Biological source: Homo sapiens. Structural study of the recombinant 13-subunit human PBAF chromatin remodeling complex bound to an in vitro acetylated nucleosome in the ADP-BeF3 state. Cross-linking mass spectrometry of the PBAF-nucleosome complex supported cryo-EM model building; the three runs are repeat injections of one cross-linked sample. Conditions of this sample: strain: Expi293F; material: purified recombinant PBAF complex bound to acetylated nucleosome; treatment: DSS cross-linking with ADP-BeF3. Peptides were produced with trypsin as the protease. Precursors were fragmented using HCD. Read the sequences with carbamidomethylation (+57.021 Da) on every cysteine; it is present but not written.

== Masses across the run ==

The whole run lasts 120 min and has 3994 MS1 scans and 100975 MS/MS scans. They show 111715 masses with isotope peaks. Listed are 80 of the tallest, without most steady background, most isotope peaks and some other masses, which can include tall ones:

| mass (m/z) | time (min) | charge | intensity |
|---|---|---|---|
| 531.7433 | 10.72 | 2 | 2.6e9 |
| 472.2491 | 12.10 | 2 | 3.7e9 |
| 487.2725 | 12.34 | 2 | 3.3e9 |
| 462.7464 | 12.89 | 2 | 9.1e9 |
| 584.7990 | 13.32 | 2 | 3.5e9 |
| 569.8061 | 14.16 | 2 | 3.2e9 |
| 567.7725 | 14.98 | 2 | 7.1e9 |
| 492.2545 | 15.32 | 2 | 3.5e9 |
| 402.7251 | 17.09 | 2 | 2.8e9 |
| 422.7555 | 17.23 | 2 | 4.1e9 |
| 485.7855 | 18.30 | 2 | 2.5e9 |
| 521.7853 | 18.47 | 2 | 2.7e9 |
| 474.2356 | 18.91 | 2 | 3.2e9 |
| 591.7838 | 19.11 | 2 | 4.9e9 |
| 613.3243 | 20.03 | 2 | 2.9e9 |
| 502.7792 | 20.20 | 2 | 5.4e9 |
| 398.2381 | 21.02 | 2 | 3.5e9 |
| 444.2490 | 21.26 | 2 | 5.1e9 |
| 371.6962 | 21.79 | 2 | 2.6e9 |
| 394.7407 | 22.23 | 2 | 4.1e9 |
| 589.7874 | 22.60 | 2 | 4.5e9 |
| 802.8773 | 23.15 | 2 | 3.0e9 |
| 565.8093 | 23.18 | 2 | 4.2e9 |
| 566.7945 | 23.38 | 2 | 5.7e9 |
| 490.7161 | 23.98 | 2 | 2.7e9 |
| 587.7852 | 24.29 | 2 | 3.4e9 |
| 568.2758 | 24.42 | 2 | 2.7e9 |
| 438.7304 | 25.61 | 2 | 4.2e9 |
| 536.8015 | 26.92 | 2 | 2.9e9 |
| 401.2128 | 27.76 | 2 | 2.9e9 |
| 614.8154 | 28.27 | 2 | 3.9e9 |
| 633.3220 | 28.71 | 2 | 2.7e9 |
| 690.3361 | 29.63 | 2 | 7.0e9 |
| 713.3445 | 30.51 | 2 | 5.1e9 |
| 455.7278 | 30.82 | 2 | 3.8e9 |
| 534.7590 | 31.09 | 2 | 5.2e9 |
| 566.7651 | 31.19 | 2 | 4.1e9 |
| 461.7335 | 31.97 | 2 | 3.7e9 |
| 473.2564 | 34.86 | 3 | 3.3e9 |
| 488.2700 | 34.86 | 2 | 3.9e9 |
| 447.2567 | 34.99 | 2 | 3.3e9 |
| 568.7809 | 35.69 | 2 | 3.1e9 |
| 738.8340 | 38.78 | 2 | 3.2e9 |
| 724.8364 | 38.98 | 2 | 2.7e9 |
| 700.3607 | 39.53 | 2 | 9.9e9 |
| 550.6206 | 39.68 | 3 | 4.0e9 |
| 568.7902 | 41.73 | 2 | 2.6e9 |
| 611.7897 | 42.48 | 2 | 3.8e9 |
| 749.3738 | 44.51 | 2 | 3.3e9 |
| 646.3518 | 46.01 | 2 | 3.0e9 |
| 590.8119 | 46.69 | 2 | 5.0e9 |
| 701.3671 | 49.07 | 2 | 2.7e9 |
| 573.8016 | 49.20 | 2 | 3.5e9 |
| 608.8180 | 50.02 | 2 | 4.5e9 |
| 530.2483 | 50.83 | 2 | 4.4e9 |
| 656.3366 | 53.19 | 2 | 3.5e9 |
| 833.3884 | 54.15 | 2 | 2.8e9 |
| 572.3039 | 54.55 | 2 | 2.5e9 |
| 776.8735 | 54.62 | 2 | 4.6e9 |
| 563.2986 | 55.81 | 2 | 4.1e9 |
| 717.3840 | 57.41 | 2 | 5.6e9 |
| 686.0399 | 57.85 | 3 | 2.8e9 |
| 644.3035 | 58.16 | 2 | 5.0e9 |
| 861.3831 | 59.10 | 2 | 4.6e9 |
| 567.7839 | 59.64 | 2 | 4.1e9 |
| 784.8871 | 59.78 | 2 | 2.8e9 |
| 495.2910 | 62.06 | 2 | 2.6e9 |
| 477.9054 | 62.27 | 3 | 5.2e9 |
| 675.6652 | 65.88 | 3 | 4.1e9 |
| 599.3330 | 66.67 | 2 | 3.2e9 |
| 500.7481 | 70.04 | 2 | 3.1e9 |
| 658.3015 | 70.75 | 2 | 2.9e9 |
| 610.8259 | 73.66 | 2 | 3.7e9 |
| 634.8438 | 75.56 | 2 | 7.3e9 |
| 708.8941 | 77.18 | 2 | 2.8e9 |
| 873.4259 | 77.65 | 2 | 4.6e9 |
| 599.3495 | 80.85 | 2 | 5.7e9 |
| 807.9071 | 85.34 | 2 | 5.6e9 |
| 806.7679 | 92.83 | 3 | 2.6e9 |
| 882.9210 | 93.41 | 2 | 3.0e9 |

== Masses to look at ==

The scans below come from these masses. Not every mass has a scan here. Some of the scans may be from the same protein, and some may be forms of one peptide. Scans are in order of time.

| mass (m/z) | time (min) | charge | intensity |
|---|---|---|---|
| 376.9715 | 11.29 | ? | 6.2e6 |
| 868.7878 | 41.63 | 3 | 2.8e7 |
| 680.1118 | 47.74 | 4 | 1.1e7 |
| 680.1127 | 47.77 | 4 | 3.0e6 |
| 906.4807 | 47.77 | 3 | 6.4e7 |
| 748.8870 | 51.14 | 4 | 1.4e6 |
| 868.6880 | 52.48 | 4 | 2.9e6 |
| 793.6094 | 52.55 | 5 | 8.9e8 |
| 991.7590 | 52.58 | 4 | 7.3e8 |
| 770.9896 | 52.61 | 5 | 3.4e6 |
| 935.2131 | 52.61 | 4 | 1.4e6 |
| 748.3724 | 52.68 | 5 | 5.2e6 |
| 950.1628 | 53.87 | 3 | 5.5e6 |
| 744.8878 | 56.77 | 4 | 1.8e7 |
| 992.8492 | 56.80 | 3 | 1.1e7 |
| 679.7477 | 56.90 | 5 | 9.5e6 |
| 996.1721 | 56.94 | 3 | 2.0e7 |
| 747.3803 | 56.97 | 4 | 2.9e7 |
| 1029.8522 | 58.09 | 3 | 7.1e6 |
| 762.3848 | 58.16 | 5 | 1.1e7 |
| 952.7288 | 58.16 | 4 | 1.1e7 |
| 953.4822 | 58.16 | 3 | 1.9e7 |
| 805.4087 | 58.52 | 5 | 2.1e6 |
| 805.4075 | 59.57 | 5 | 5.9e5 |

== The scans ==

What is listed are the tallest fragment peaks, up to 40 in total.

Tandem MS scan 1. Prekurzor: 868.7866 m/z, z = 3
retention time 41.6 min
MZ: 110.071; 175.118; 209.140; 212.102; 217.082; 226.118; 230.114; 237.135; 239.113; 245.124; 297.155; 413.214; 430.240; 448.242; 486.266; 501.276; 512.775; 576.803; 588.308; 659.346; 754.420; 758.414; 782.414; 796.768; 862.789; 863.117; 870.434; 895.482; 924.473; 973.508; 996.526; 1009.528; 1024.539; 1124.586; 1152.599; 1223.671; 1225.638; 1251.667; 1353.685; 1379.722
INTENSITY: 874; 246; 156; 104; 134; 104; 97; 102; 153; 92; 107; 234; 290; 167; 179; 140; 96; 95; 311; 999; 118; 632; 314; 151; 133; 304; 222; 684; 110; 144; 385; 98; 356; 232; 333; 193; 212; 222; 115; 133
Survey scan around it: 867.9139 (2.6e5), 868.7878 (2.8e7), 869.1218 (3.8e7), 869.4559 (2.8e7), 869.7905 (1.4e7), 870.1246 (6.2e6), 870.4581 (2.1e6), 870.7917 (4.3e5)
Rank 1: SEIRPQAIEQVQTQTHVASAPASR
Est. probability: 0.99
Peak identities:
m/z 175.12: y1
m/z 430.24: y4
m/z 501.28: y5
m/z 588.31: y6
m/z 659.35: y7
m/z 758.41: y8
m/z 448.24: y9++
m/z 996.53: y10
m/z 1124.59: y11
m/z 1353.69: y13
m/z 217.08: b2
m/z 486.27: b4
m/z 782.41: b7
m/z 1024.54: b9
m/z 512.78: b9++
m/z 1152.60: b10
m/z 576.80: b10++
m/z 1251.67: b11
m/z 1379.72: b12
m/z 973.51: b17++
m/z 245.12: y2-NH3
m/z 413.21: y4-NH3
m/z 754.42: a7
m/z 1223.67: a11
m/z 862.79: precursor-H2O+++
m/z 863.12: precursor-NH3+++
m/z 209.14: int. HV-CO
m/z 212.10: int. QT-H2O
m/z 226.12: int. PQ
m/z 230.11: int. QT
m/z 237.14: int. HV
m/z 239.11: int. TH
m/z 297.16: int. PQA
m/z 110.07: H immonium

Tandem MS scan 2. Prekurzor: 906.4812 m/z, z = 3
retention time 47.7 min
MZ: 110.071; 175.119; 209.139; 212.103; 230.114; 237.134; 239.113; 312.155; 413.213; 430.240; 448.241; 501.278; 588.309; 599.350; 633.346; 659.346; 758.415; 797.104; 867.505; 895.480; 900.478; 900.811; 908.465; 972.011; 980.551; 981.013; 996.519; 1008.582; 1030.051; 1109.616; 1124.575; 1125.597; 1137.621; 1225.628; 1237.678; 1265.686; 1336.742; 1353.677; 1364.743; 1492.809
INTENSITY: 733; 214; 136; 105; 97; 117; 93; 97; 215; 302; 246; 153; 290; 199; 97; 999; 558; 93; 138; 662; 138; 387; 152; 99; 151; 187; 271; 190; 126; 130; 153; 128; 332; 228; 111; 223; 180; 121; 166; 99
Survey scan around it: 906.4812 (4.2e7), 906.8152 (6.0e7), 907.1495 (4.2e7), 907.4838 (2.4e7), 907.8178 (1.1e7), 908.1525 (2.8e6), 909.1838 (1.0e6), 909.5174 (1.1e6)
Compared with scan 1, the neutral mass is about 113.08 Da heavier. Recurring here: scan 1's y5, y6, y7, y8, y9++, y10, y11 and y13. Shifted by that mass, divided by the ion's charge: that scan's b4 to 599.35 (b5 here), b9 to 1137.62 (b10 here), b10 to 1265.69 (b11 here), b10++ to 633.35 (b11++ here), b11 to 1364.74 (b12 here).
Rank 1: LSEIRPQAIEQVQTQTHVASAPASR
Est. probability: 0.99
Peak identities:
m/z 175.12: y1
m/z 430.24: y4
m/z 501.28: y5
m/z 588.31: y6
m/z 659.35: y7
m/z 758.42: y8
m/z 895.48: y9
m/z 448.24: y9++
m/z 996.52: y10
m/z 1124.58: y11
m/z 1225.63: y12
m/z 1353.68: y13
m/z 599.35: b5
m/z 1008.58: b9
m/z 1137.62: b10
m/z 1265.69: b11
m/z 633.35: b11++
m/z 1364.74: b12
m/z 1492.81: b13
m/z 1030.05: b18++
m/z 413.21: y4-NH3
m/z 312.16: b3-H2O
m/z 900.48: precursor-H2O+++
m/z 900.81: precursor-NH3+++
m/z 209.14: int. HV-CO
m/z 212.10: int. QT-H2O
m/z 230.11: int. QT
m/z 237.13: int. HV
m/z 239.11: int. TH
m/z 110.07: H immonium

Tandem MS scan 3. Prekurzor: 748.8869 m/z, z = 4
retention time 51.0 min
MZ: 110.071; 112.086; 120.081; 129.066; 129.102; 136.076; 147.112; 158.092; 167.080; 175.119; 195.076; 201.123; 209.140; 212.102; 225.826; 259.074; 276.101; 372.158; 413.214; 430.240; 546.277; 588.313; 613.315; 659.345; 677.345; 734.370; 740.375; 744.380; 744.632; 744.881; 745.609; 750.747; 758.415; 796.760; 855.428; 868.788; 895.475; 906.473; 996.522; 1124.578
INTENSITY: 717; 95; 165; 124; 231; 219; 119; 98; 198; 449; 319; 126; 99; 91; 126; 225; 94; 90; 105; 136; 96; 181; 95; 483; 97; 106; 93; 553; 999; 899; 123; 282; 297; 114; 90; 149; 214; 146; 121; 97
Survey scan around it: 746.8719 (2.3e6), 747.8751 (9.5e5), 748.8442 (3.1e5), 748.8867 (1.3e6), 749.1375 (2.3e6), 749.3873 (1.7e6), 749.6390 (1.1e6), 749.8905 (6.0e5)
Relative to scan 2, this peptide measures about 275.10 Da heavier. The peaks in common include that scan's y1, y4, y6, y7, y8, y9, y10 and y11.
Rank 1: QM[Oxidation]LSEIRPQAIEQVQTQTHVASAPASR
Est. probability: 0.99
Peak identities:
m/z 175.12: y1
m/z 430.24: y4
m/z 588.31: y6
m/z 659.35: y7
m/z 758.42: y8
m/z 895.48: y9
m/z 996.52: y10
m/z 1124.58: y11
m/z 613.32: y12++
m/z 677.35: y13++
m/z 855.43: y16++
m/z 796.76: y22+++
m/z 868.79: y24+++
m/z 906.47: y25+++
m/z 276.10: b2
m/z 158.09: y1-NH3
m/z 413.21: y4-NH3
m/z 212.10: b2-CH4SO
m/z 259.07: b2-NH3
m/z 372.16: b3-NH3
m/z 744.38: precursor-H2O++++
m/z 744.63: precursor-NH3++++
m/z 201.12: int. LS
m/z 110.07: H immonium
m/z 112.09: R-NH3 immonium
m/z 744.88: precursor-NH3++++ iso1

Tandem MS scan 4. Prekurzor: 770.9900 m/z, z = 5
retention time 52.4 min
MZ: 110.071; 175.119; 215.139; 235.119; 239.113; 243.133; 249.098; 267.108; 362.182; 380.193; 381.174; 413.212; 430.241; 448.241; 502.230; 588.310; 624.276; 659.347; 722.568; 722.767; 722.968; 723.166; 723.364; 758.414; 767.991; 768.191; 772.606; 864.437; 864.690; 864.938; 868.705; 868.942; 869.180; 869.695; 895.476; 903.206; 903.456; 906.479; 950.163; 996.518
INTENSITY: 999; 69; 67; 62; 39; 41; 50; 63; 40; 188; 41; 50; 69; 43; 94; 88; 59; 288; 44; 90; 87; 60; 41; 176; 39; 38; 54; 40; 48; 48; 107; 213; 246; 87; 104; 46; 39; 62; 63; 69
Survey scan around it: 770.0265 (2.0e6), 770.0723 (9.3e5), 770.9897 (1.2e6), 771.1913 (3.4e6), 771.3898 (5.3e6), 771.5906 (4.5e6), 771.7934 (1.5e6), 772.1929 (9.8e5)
Relative to scan 2, the neutral mass is about 1133.49 Da heavier. The peaks in common include that scan's y1, y4, y6, y7, y8, y9, y9++ and y10.
Rank 1: IEHPSSSHQMLSEIRPQAIEQVQTQTHVASAPASR
Est. probability: 0.90
Peak identities:
m/z 175.12: y1
m/z 430.24: y4
m/z 588.31: y6
m/z 659.35: y7
m/z 758.41: y8
m/z 895.48: y9
m/z 448.24: y9++
m/z 996.52: y10
m/z 906.48: y25+++
m/z 950.16: y26+++
m/z 722.57: y33^5
m/z 243.13: b2
m/z 380.19: b3
m/z 502.23: b9++
m/z 413.21: y4-NH3
m/z 903.46: y17-NH3++
m/z 362.18: b3-H2O
m/z 215.14: a2
m/z 235.12: int. HP
m/z 239.11: int. TH
m/z 249.10: int. EH-H2O
m/z 267.11: int. EH
m/z 624.28: int. PSSSHQ
m/z 110.07: H immonium
m/z 722.77: y33^5 iso1
m/z 722.97: y33^5 iso2
m/z 723.17: y33^5 iso3

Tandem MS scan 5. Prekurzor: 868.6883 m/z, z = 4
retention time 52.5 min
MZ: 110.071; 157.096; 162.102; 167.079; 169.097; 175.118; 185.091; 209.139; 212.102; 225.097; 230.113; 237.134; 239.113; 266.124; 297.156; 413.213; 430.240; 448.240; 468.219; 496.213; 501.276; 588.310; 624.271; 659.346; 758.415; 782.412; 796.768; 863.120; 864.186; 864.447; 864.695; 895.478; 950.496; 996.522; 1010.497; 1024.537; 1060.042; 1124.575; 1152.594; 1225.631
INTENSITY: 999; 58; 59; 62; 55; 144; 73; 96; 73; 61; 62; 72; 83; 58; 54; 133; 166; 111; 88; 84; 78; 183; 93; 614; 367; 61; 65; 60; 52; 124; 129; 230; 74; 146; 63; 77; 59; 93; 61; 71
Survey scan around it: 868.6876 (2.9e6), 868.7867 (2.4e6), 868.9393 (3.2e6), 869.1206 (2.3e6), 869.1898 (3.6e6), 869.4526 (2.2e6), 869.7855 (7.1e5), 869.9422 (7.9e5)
Relative to scan 4, the neutral mass is about 379.19 Da lighter. The peaks in common include scan 4's y1, y4, y6, y7, y8, y9, y9++ and y10.
Rank 1: PSSSHQMLSEIRPQAIEQVQTQTHVASAPASR
Est. probability: 0.99
Peak identities:
m/z 175.12: y1
m/z 430.24: y4
m/z 501.28: y5
m/z 588.31: y6
m/z 659.35: y7
m/z 758.42: y8
m/z 895.48: y9
m/z 448.24: y9++
m/z 996.52: y10
m/z 1124.58: y11
m/z 1225.63: y12
m/z 796.77: y22+++
m/z 185.09: b2
m/z 496.21: b5
m/z 624.27: b6
m/z 1010.50: b18++
m/z 1060.04: b19++
m/z 413.21: y4-NH3
m/z 167.08: b2-H2O
m/z 157.10: a2
m/z 468.22: a5
m/z 864.19: precursor-H2O++++
m/z 169.10: int. AP
m/z 209.14: int. HV-CO
m/z 212.10: int. QT-H2O
m/z 225.10: int. SH
m/z 230.11: int. QT
m/z 237.13: int. HV
m/z 239.11: int. TH
m/z 266.12: int. HQ
m/z 297.16: int. PQA
m/z 110.07: H immonium

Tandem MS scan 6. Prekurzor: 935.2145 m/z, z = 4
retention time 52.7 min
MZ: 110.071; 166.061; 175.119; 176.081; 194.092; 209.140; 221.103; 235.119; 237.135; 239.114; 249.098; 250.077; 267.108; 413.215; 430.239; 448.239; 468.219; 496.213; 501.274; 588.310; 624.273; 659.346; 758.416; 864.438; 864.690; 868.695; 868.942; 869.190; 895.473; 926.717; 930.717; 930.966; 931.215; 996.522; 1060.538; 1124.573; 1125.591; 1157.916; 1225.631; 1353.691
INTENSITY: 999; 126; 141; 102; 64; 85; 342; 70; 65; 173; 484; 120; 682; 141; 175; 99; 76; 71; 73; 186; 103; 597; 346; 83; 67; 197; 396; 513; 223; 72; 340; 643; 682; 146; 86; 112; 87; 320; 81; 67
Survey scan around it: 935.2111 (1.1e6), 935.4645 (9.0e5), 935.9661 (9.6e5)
Relative to scan 4, this peptide measures about 113.08 Da lighter. The two peak together, so the shorter may have broken off the longer in the ion source. The peaks in common include that scan's y1, y4, y6, y7, y8, y9, y9++ and y10. Shifted by that mass: that scan's b3 to 267.11 (b2 here).
Rank 1: EHPSSSHQMLSEIRPQAIEQVQTQTHVASAPASR
Est. probability: 0.90
Peak identities:
m/z 175.12: y1
m/z 430.24: y4
m/z 501.27: y5
m/z 588.31: y6
m/z 659.35: y7
m/z 758.42: y8
m/z 895.47: y9
m/z 448.24: y9++
m/z 996.52: y10
m/z 1124.57: y11
m/z 1225.63: y12
m/z 1353.69: y13
m/z 1157.92: y32+++
m/z 868.70: y32++++
m/z 267.11: b2
m/z 413.22: y4-NH3
m/z 249.10: b2-H2O
m/z 239.11: a2
m/z 930.72: precursor-H2O++++
m/z 930.97: precursor-NH3++++
m/z 209.14: int. HV-CO
m/z 235.12: int. HP
m/z 237.14: int. HV
m/z 468.22: int. TQTH
m/z 496.21: int. PSSSH
m/z 624.27: int. PSSSHQ
m/z 110.07: H immonium
m/z 868.94: y32++++ iso1
m/z 869.19: y32++++ iso2
m/z 931.22: precursor-NH3++++ iso1

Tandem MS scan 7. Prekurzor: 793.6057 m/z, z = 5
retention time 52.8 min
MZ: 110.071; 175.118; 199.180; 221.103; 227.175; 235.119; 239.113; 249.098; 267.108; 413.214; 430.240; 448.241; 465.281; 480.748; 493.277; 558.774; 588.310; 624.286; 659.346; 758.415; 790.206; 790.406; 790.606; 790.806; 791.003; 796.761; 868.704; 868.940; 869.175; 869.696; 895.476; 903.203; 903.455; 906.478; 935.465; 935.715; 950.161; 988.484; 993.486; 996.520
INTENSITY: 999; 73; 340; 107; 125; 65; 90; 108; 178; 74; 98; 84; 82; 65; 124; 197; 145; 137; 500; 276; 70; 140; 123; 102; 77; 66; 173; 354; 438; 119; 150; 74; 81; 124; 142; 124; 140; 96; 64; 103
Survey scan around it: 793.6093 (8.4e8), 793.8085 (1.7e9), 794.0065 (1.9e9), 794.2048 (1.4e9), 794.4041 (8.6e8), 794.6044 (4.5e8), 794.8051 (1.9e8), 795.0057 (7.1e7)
Against scan 4, this peptide measures about 113.08 Da heavier. Recurring here: scan 4's y6, y7, y8, y9, y9++, y10, y25+++ and y26+++. Moved by the same mass, divided by the ion's charge: scan 4's b3 to 493.28 (b4 here), b9++ to 558.77 (b10++ here).
Rank 1: LIEHPSSSHQMLSEIRPQAIEQVQTQTHVASAPASR
Est. probability: 0.90
Peak identities:
m/z 175.12: y1
m/z 430.24: y4
m/z 588.31: y6
m/z 659.35: y7
m/z 758.42: y8
m/z 895.48: y9
m/z 448.24: y9++
m/z 996.52: y10
m/z 796.76: y22+++
m/z 906.48: y25+++
m/z 950.16: y26+++
m/z 227.18: b2
m/z 493.28: b4
m/z 988.48: b9
m/z 558.77: b10++
m/z 413.21: y4-NH3
m/z 903.46: y17-NH3++
m/z 199.18: a2
m/z 465.28: a4
m/z 790.21: precursor-NH3^5
m/z 221.10: int. TH-H2O
m/z 235.12: int. HP
m/z 239.11: int. TH
m/z 249.10: int. EH-H2O
m/z 267.11: int. EH
m/z 110.07: H immonium
m/z 790.41: precursor-NH3^5 iso1
m/z 790.61: precursor-NH3^5 iso2
m/z 790.81: precursor-NH3^5 iso3

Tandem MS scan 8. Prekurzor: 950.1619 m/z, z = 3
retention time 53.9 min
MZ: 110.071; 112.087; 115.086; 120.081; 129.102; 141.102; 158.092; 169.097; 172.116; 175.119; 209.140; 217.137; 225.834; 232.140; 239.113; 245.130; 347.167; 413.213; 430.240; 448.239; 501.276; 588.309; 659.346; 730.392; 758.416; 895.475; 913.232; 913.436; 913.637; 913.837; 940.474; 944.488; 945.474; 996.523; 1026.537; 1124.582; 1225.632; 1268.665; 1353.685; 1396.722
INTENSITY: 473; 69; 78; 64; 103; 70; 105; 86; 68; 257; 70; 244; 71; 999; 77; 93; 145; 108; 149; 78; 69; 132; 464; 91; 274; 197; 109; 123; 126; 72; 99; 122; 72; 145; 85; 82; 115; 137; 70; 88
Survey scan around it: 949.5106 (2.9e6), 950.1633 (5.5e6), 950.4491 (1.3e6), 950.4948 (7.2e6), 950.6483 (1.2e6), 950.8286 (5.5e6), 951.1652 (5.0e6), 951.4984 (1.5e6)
Compared with scan 2, this peptide measures about 131.04 Da heavier. The peaks in common include that scan's y7, y8, y9, y9++, y10, y11, y12 and y13. Moved by the same mass: that scan's b5 to 730.39 (b6 here), b10 to 1268.67 (b11 here), b11 to 1396.72 (b12 here).
Rank 1: MLSEIRPQAIEQVQTQTHVASAPASR
Est. probability: 0.99
Peak identities:
m/z 175.12: y1
m/z 430.24: y4
m/z 501.28: y5
m/z 588.31: y6
m/z 659.35: y7
m/z 758.42: y8
m/z 895.48: y9
m/z 448.24: y9++
m/z 996.52: y10
m/z 1124.58: y11
m/z 1225.63: y12
m/z 1353.69: y13
m/z 245.13: b2
m/z 730.39: b6
m/z 1026.54: b9
m/z 1268.67: b11
m/z 1396.72: b12
m/z 158.09: y1-NH3
m/z 413.21: y4-NH3
m/z 217.14: a2
m/z 944.49: precursor-NH3+++
m/z 141.10: int. AP-CO
m/z 169.10: int. AP
m/z 239.11: int. TH
m/z 110.07: H immonium
m/z 112.09: R-NH3 immonium

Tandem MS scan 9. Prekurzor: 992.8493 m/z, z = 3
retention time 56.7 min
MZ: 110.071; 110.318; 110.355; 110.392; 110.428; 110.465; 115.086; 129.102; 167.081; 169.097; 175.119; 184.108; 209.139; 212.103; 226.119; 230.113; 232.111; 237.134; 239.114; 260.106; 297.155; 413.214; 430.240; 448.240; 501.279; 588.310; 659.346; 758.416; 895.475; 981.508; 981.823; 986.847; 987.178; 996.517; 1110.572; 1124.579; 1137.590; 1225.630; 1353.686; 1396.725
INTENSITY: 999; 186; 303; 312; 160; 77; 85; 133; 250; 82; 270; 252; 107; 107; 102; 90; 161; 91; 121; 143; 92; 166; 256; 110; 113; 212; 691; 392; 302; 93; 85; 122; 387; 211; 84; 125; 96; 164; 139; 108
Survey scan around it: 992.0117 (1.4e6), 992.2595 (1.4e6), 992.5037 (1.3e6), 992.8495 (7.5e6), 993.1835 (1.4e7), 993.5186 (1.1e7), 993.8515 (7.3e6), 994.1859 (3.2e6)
Compared with scan 3, the neutral mass is about 15.99 Da lighter. Recurring here: that scan's y1, y4, y6, y7, y8, y9, y10 and y11. Shifted by that mass: scan 3's b2 to 260.11.
Rank 1: QMLSEIRPQAIEQVQTQTHVASAPASR
Est. probability: 0.99
Peak identities:
m/z 175.12: y1
m/z 430.24: y4
m/z 501.28: y5
m/z 588.31: y6
m/z 659.35: y7
m/z 758.42: y8
m/z 895.48: y9
m/z 448.24: y9++
m/z 996.52: y10
m/z 1124.58: y11
m/z 1225.63: y12
m/z 1353.69: y13
m/z 260.11: b2
m/z 1396.73: b12
m/z 413.21: y4-NH3
m/z 232.11: a2
m/z 986.85: precursor-H2O+++
m/z 987.18: precursor-NH3+++
m/z 169.10: int. AP
m/z 209.14: int. HV-CO
m/z 212.10: int. QT-H2O
m/z 226.12: int. PQ
m/z 230.11: int. QT
m/z 237.13: int. HV
m/z 239.11: int. TH
m/z 297.16: int. PQA
m/z 110.07: H immonium

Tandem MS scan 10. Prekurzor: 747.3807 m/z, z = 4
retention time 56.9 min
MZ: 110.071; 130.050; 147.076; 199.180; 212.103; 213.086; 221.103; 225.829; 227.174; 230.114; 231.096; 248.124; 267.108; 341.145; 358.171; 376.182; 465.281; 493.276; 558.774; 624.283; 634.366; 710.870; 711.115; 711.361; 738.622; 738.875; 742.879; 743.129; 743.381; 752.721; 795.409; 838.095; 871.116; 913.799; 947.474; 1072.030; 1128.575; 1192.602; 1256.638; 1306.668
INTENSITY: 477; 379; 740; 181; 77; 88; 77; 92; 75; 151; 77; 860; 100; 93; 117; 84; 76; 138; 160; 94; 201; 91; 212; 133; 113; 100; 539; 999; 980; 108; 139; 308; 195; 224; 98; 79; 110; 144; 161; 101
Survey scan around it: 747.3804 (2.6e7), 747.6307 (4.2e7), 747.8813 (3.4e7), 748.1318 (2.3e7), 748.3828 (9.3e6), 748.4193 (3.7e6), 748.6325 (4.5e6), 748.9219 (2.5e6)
Relative to scan 7, the neutral mass is about 977.50 Da lighter. Shared peaks include scan 7's b2, b4 and b10++.
Rank 1: LIEHPSSSHQMLSEIRPQAIEQVQTQ
Est. probability: 0.90
Peak identities:
m/z 147.08: y1
m/z 248.12: y2
m/z 376.18: y3
m/z 227.17: b2
m/z 493.28: b4
m/z 558.77: b10++
m/z 1192.60: b21++
m/z 795.41: b21+++
m/z 1256.64: b22++
m/z 838.10: b22+++
m/z 871.12: b23+++
m/z 913.80: b24+++
m/z 947.47: b25+++
m/z 130.05: y1-NH3
m/z 230.11: y2-H2O
m/z 231.10: y2-NH3
m/z 358.17: y3-H2O
m/z 199.18: a2
m/z 465.28: a4
m/z 742.88: precursor-H2O++++
m/z 743.13: precursor-NH3++++
m/z 267.11: int. EH
m/z 110.07: H immonium
m/z 743.38: precursor-NH3++++ iso1

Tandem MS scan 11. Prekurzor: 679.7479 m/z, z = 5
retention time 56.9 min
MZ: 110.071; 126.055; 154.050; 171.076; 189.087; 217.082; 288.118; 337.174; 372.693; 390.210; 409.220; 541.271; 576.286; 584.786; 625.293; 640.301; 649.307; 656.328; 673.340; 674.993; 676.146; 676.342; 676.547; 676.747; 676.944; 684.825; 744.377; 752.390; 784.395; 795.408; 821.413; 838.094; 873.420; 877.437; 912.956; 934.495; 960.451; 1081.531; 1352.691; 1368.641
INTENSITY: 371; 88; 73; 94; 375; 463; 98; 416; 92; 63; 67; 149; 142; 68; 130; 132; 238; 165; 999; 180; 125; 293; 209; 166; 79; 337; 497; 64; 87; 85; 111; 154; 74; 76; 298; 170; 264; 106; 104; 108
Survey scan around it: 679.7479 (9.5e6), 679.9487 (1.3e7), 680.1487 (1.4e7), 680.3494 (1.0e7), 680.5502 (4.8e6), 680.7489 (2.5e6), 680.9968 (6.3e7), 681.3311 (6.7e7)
Against scan 10, the neutral mass is about 408.21 Da heavier. Recurring here: that scan's b21+++ and b22+++. Moved by the same mass: that scan's y2 to 656.33 (y6 here), y3 to 784.40 (y7 here).
Rank 1: LIEHPSSSHQMLSEIRPQAIEQVQTQTHVA
Est. probability: 0.60
Peak identities:
m/z 656.33: y6
m/z 784.40: y7
m/z 752.39: b20+++
m/z 795.41: b21+++
m/z 838.09: b22+++
m/z 409.22: y4-H2O
m/z 676.15: precursor-H2O^5
m/z 676.34: precursor-NH3^5
m/z 110.07: H immonium
m/z 676.55: precursor-NH3^5 iso1
m/z 676.75: precursor-NH3^5 iso2
m/z 676.94: precursor-NH3^5 iso3

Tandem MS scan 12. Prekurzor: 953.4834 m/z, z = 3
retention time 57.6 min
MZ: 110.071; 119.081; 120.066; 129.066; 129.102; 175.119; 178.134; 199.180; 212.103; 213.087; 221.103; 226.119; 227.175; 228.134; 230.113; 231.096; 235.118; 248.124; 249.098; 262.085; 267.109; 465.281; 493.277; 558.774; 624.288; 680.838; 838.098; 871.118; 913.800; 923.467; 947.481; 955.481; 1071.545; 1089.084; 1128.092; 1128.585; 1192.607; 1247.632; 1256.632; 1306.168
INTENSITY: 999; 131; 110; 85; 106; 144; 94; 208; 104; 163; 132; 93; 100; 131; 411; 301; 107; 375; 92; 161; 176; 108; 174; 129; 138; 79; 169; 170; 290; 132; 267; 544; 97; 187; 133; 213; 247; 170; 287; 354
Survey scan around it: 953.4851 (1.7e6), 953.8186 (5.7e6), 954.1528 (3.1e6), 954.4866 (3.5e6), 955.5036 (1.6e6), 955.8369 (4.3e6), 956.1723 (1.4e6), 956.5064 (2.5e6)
Compared with scan 10, the neutral mass is about 128.07 Da lighter. Recurring here: that scan's b2, b4, b10++, b21++ and b22++. Moved by the same mass: scan 10's y3 to 248.12 (y2 here).
Rank 1: LIEHPSSSHQMLSEIRPQAIEQVQT
Est. probability: 0.99
Peak identities:
m/z 120.07: y1
m/z 248.12: y2
m/z 227.18: b2
m/z 493.28: b4
m/z 558.77: b10++
m/z 680.84: b12++
m/z 923.47: b16++
m/z 1071.55: b19++
m/z 1128.09: b20++
m/z 1192.61: b21++
m/z 1256.63: b22++
m/z 1306.17: b23++
m/z 230.11: y2-H2O
m/z 231.10: y2-NH3
m/z 1247.63: b22-H2O++
m/z 199.18: a2
m/z 465.28: a4
m/z 947.48: precursor-H2O+++
m/z 226.12: int. PQ
m/z 228.13: int. QV
m/z 235.12: int. HP
m/z 249.10: int. EH-H2O
m/z 267.11: int. EH
m/z 110.07: H immonium
m/z 1128.59: b20++ iso1

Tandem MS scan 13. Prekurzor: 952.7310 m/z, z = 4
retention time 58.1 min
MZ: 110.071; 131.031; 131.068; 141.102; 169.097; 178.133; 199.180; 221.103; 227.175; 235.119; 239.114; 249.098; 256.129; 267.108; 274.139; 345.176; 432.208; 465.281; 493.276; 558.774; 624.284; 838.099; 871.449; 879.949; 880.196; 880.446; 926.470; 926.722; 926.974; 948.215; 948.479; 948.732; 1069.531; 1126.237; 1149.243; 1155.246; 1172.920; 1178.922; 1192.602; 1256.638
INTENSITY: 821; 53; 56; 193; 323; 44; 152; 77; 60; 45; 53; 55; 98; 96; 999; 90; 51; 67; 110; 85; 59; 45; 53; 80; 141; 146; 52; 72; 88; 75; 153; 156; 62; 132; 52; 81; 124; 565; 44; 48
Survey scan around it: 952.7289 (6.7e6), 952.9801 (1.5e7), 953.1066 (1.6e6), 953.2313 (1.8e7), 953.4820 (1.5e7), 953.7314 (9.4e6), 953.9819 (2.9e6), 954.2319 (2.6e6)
Relative to scan 7, this peptide measures about 156.10 Da lighter. Recurring here: scan 7's b2, b4 and b10++. Shifted by that mass: that scan's y4 to 274.14 (y3 here), y6 to 432.21 (y5 here).
Rank 1: LIEHPSSSHQMLSEIRPQAIEQVQTQTHVASAPAS
Est. probability: 0.90
Peak identities:
m/z 274.14: y3
m/z 345.18: y4
m/z 432.21: y5
m/z 1069.53: y11
m/z 227.18: b2
m/z 493.28: b4
m/z 558.77: b10++
m/z 1192.60: b21++
m/z 1256.64: b22++
m/z 1126.24: b30+++
m/z 1155.25: b31+++
m/z 1178.92: b32+++
m/z 256.13: y3-H2O
m/z 199.18: a2
m/z 465.28: a4
m/z 948.48: precursor-NH3++++
m/z 141.10: int. AP-CO
m/z 169.10: int. AP
m/z 221.10: int. TH-H2O
m/z 235.12: int. HP
m/z 239.11: int. TH
m/z 249.10: int. EH-H2O
m/z 267.11: int. EH
m/z 110.07: H immonium
m/z 948.73: precursor-NH3++++ iso1

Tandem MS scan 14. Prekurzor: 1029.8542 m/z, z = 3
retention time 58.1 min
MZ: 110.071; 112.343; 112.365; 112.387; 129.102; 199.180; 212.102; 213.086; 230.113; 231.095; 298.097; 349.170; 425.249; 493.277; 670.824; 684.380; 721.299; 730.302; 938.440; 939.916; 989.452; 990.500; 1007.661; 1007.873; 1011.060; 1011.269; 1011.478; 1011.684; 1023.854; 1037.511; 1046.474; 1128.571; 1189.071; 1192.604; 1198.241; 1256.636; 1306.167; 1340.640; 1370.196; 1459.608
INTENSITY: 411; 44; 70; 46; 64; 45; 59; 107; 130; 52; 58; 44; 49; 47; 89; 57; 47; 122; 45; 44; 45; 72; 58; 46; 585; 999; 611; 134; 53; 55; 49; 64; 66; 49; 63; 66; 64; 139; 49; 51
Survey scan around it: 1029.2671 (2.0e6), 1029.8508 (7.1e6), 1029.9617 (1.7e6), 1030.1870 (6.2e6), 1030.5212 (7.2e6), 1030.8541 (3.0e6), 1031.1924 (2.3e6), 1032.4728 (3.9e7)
Compared with scan 10, this peptide measures about 101.05 Da heavier. The peaks in common include scan 10's b4, b21++ and b22++. Moved by the same mass: scan 10's y2 to 349.17 (y3 here).
Rank 1: LIEHPSSSHQMLSEIRPQAIEQVQTQT
Est. probability: 0.60
Peak identities:
m/z 349.17: y3
m/z 493.28: b4
m/z 1192.60: b21++
m/z 1256.64: b22++
m/z 1306.17: b23++
m/z 1370.20: b24++
m/z 230.11: y2-H2O
m/z 231.10: y2-NH3
m/z 199.18: a2
m/z 1023.85: precursor-H2O+++
m/z 110.07: H immonium

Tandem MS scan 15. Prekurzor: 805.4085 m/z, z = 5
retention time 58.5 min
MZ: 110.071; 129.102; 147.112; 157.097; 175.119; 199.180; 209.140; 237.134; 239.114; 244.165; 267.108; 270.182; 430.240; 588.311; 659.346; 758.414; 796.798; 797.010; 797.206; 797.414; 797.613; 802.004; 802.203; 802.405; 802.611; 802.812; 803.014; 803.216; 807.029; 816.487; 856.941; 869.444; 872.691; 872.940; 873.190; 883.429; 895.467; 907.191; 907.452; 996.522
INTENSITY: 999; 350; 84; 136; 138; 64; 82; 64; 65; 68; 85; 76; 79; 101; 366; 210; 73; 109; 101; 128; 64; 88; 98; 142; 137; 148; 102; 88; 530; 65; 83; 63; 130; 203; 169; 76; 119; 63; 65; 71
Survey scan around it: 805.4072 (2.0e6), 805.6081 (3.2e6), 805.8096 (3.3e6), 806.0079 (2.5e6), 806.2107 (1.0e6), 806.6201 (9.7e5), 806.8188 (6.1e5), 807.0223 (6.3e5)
Rank 1: [Carbamyl]-LIEHPSSSHQM[Oxidation]LSEIRPQAIEQVQTQTHVASAPASR
Est. probability: 0.35
Peak identities:
m/z 175.12: y1
m/z 430.24: y4
m/z 588.31: y6
m/z 659.35: y7
m/z 758.41: y8
m/z 895.47: y9
m/z 996.52: y10
m/z 157.10: b1
m/z 270.18: b2
m/z 129.10: a1
m/z 802.00: precursor-NH3^5
m/z 209.14: int. HV-CO
m/z 237.13: int. HV
m/z 239.11: int. TH
m/z 267.11: int. EH
m/z 110.07: H immonium
m/z 802.20: precursor-NH3^5 iso1
m/z 802.41: precursor-NH3^5 iso2
m/z 802.61: precursor-NH3^5 iso3

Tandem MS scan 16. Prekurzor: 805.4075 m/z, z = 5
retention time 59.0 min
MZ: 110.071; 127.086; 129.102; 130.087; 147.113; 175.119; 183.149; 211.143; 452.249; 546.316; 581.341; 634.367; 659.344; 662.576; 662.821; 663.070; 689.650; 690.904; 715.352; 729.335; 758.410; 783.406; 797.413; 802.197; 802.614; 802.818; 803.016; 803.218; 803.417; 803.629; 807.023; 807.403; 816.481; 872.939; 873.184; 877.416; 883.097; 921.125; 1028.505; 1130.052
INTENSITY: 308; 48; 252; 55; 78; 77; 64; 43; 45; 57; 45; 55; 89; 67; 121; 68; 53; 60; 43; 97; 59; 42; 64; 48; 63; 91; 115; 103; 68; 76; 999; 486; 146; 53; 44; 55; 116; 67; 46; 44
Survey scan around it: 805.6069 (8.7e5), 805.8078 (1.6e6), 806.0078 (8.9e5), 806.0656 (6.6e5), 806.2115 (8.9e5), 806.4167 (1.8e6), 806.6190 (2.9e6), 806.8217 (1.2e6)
Rank 1: no confident match

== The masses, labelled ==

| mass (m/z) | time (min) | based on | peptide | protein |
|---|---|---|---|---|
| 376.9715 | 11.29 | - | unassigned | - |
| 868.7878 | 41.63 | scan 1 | SEIRPQAIEQVQTQTHVASAPASR | ARID2 |
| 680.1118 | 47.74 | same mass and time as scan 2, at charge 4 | LSEIRPQAIEQVQTQTHVASAPASR | ARID2 |
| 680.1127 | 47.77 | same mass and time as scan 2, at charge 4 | LSEIRPQAIEQVQTQTHVASAPASR | ARID2 |
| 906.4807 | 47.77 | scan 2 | LSEIRPQAIEQVQTQTHVASAPASR | ARID2 |
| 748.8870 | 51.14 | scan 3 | QM[Oxidation]LSEIRPQAIEQVQTQTHVASAPASR | ARID2 |
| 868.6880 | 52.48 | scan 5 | PSSSHQMLSEIRPQAIEQVQTQTHVASAPASR | ARID2 |
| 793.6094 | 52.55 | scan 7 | LIEHPSSSHQMLSEIRPQAIEQVQTQTHVASAPASR | ARID2 |
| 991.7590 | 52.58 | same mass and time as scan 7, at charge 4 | LIEHPSSSHQMLSEIRPQAIEQVQTQTHVASAPASR | ARID2 |
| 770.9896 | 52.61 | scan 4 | IEHPSSSHQMLSEIRPQAIEQVQTQTHVASAPASR | ARID2 |
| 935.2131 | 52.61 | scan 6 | EHPSSSHQMLSEIRPQAIEQVQTQTHVASAPASR | ARID2 |
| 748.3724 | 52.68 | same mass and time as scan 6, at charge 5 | EHPSSSHQMLSEIRPQAIEQVQTQTHVASAPASR | ARID2 |
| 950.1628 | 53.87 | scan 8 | MLSEIRPQAIEQVQTQTHVASAPASR | ARID2 |
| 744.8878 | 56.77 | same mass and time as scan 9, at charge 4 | QMLSEIRPQAIEQVQTQTHVASAPASR | ARID2 |
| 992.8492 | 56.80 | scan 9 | QMLSEIRPQAIEQVQTQTHVASAPASR | ARID2 |
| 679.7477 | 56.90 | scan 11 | LIEHPSSSHQMLSEIRPQAIEQVQTQTHVA (uncertain) | ARID2, if the peptide is right |
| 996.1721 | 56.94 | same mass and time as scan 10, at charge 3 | LIEHPSSSHQMLSEIRPQAIEQVQTQ | ARID2 |
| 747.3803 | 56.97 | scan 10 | LIEHPSSSHQMLSEIRPQAIEQVQTQ | ARID2 |
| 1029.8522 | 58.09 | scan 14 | LIEHPSSSHQMLSEIRPQAIEQVQTQT (uncertain) | ARID2, if the peptide is right |
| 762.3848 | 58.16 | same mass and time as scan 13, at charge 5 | LIEHPSSSHQMLSEIRPQAIEQVQTQTHVASAPAS | ARID2 |
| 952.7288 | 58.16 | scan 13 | LIEHPSSSHQMLSEIRPQAIEQVQTQTHVASAPAS | ARID2 |
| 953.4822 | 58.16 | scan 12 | LIEHPSSSHQMLSEIRPQAIEQVQT | ARID2 |
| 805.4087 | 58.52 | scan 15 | [Carbamyl]-LIEHPSSSHQM[Oxidation]LSEIRPQAIEQVQTQTHVASAPASR (only a guess) | ARID2, if the peptide is right |
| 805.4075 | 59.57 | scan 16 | unassigned | - |

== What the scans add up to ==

- Scans 1, 2, 3, 4, 5, 6, 7, 8, 9, 10, 12 and 13: 11 peptides of AT-rich interactive domain-containing protein 2 (ARID2, Q68CP9). These scans cover residues 467-502 of its 1835 residues. Scans 11, 14 and 15 may belong here too.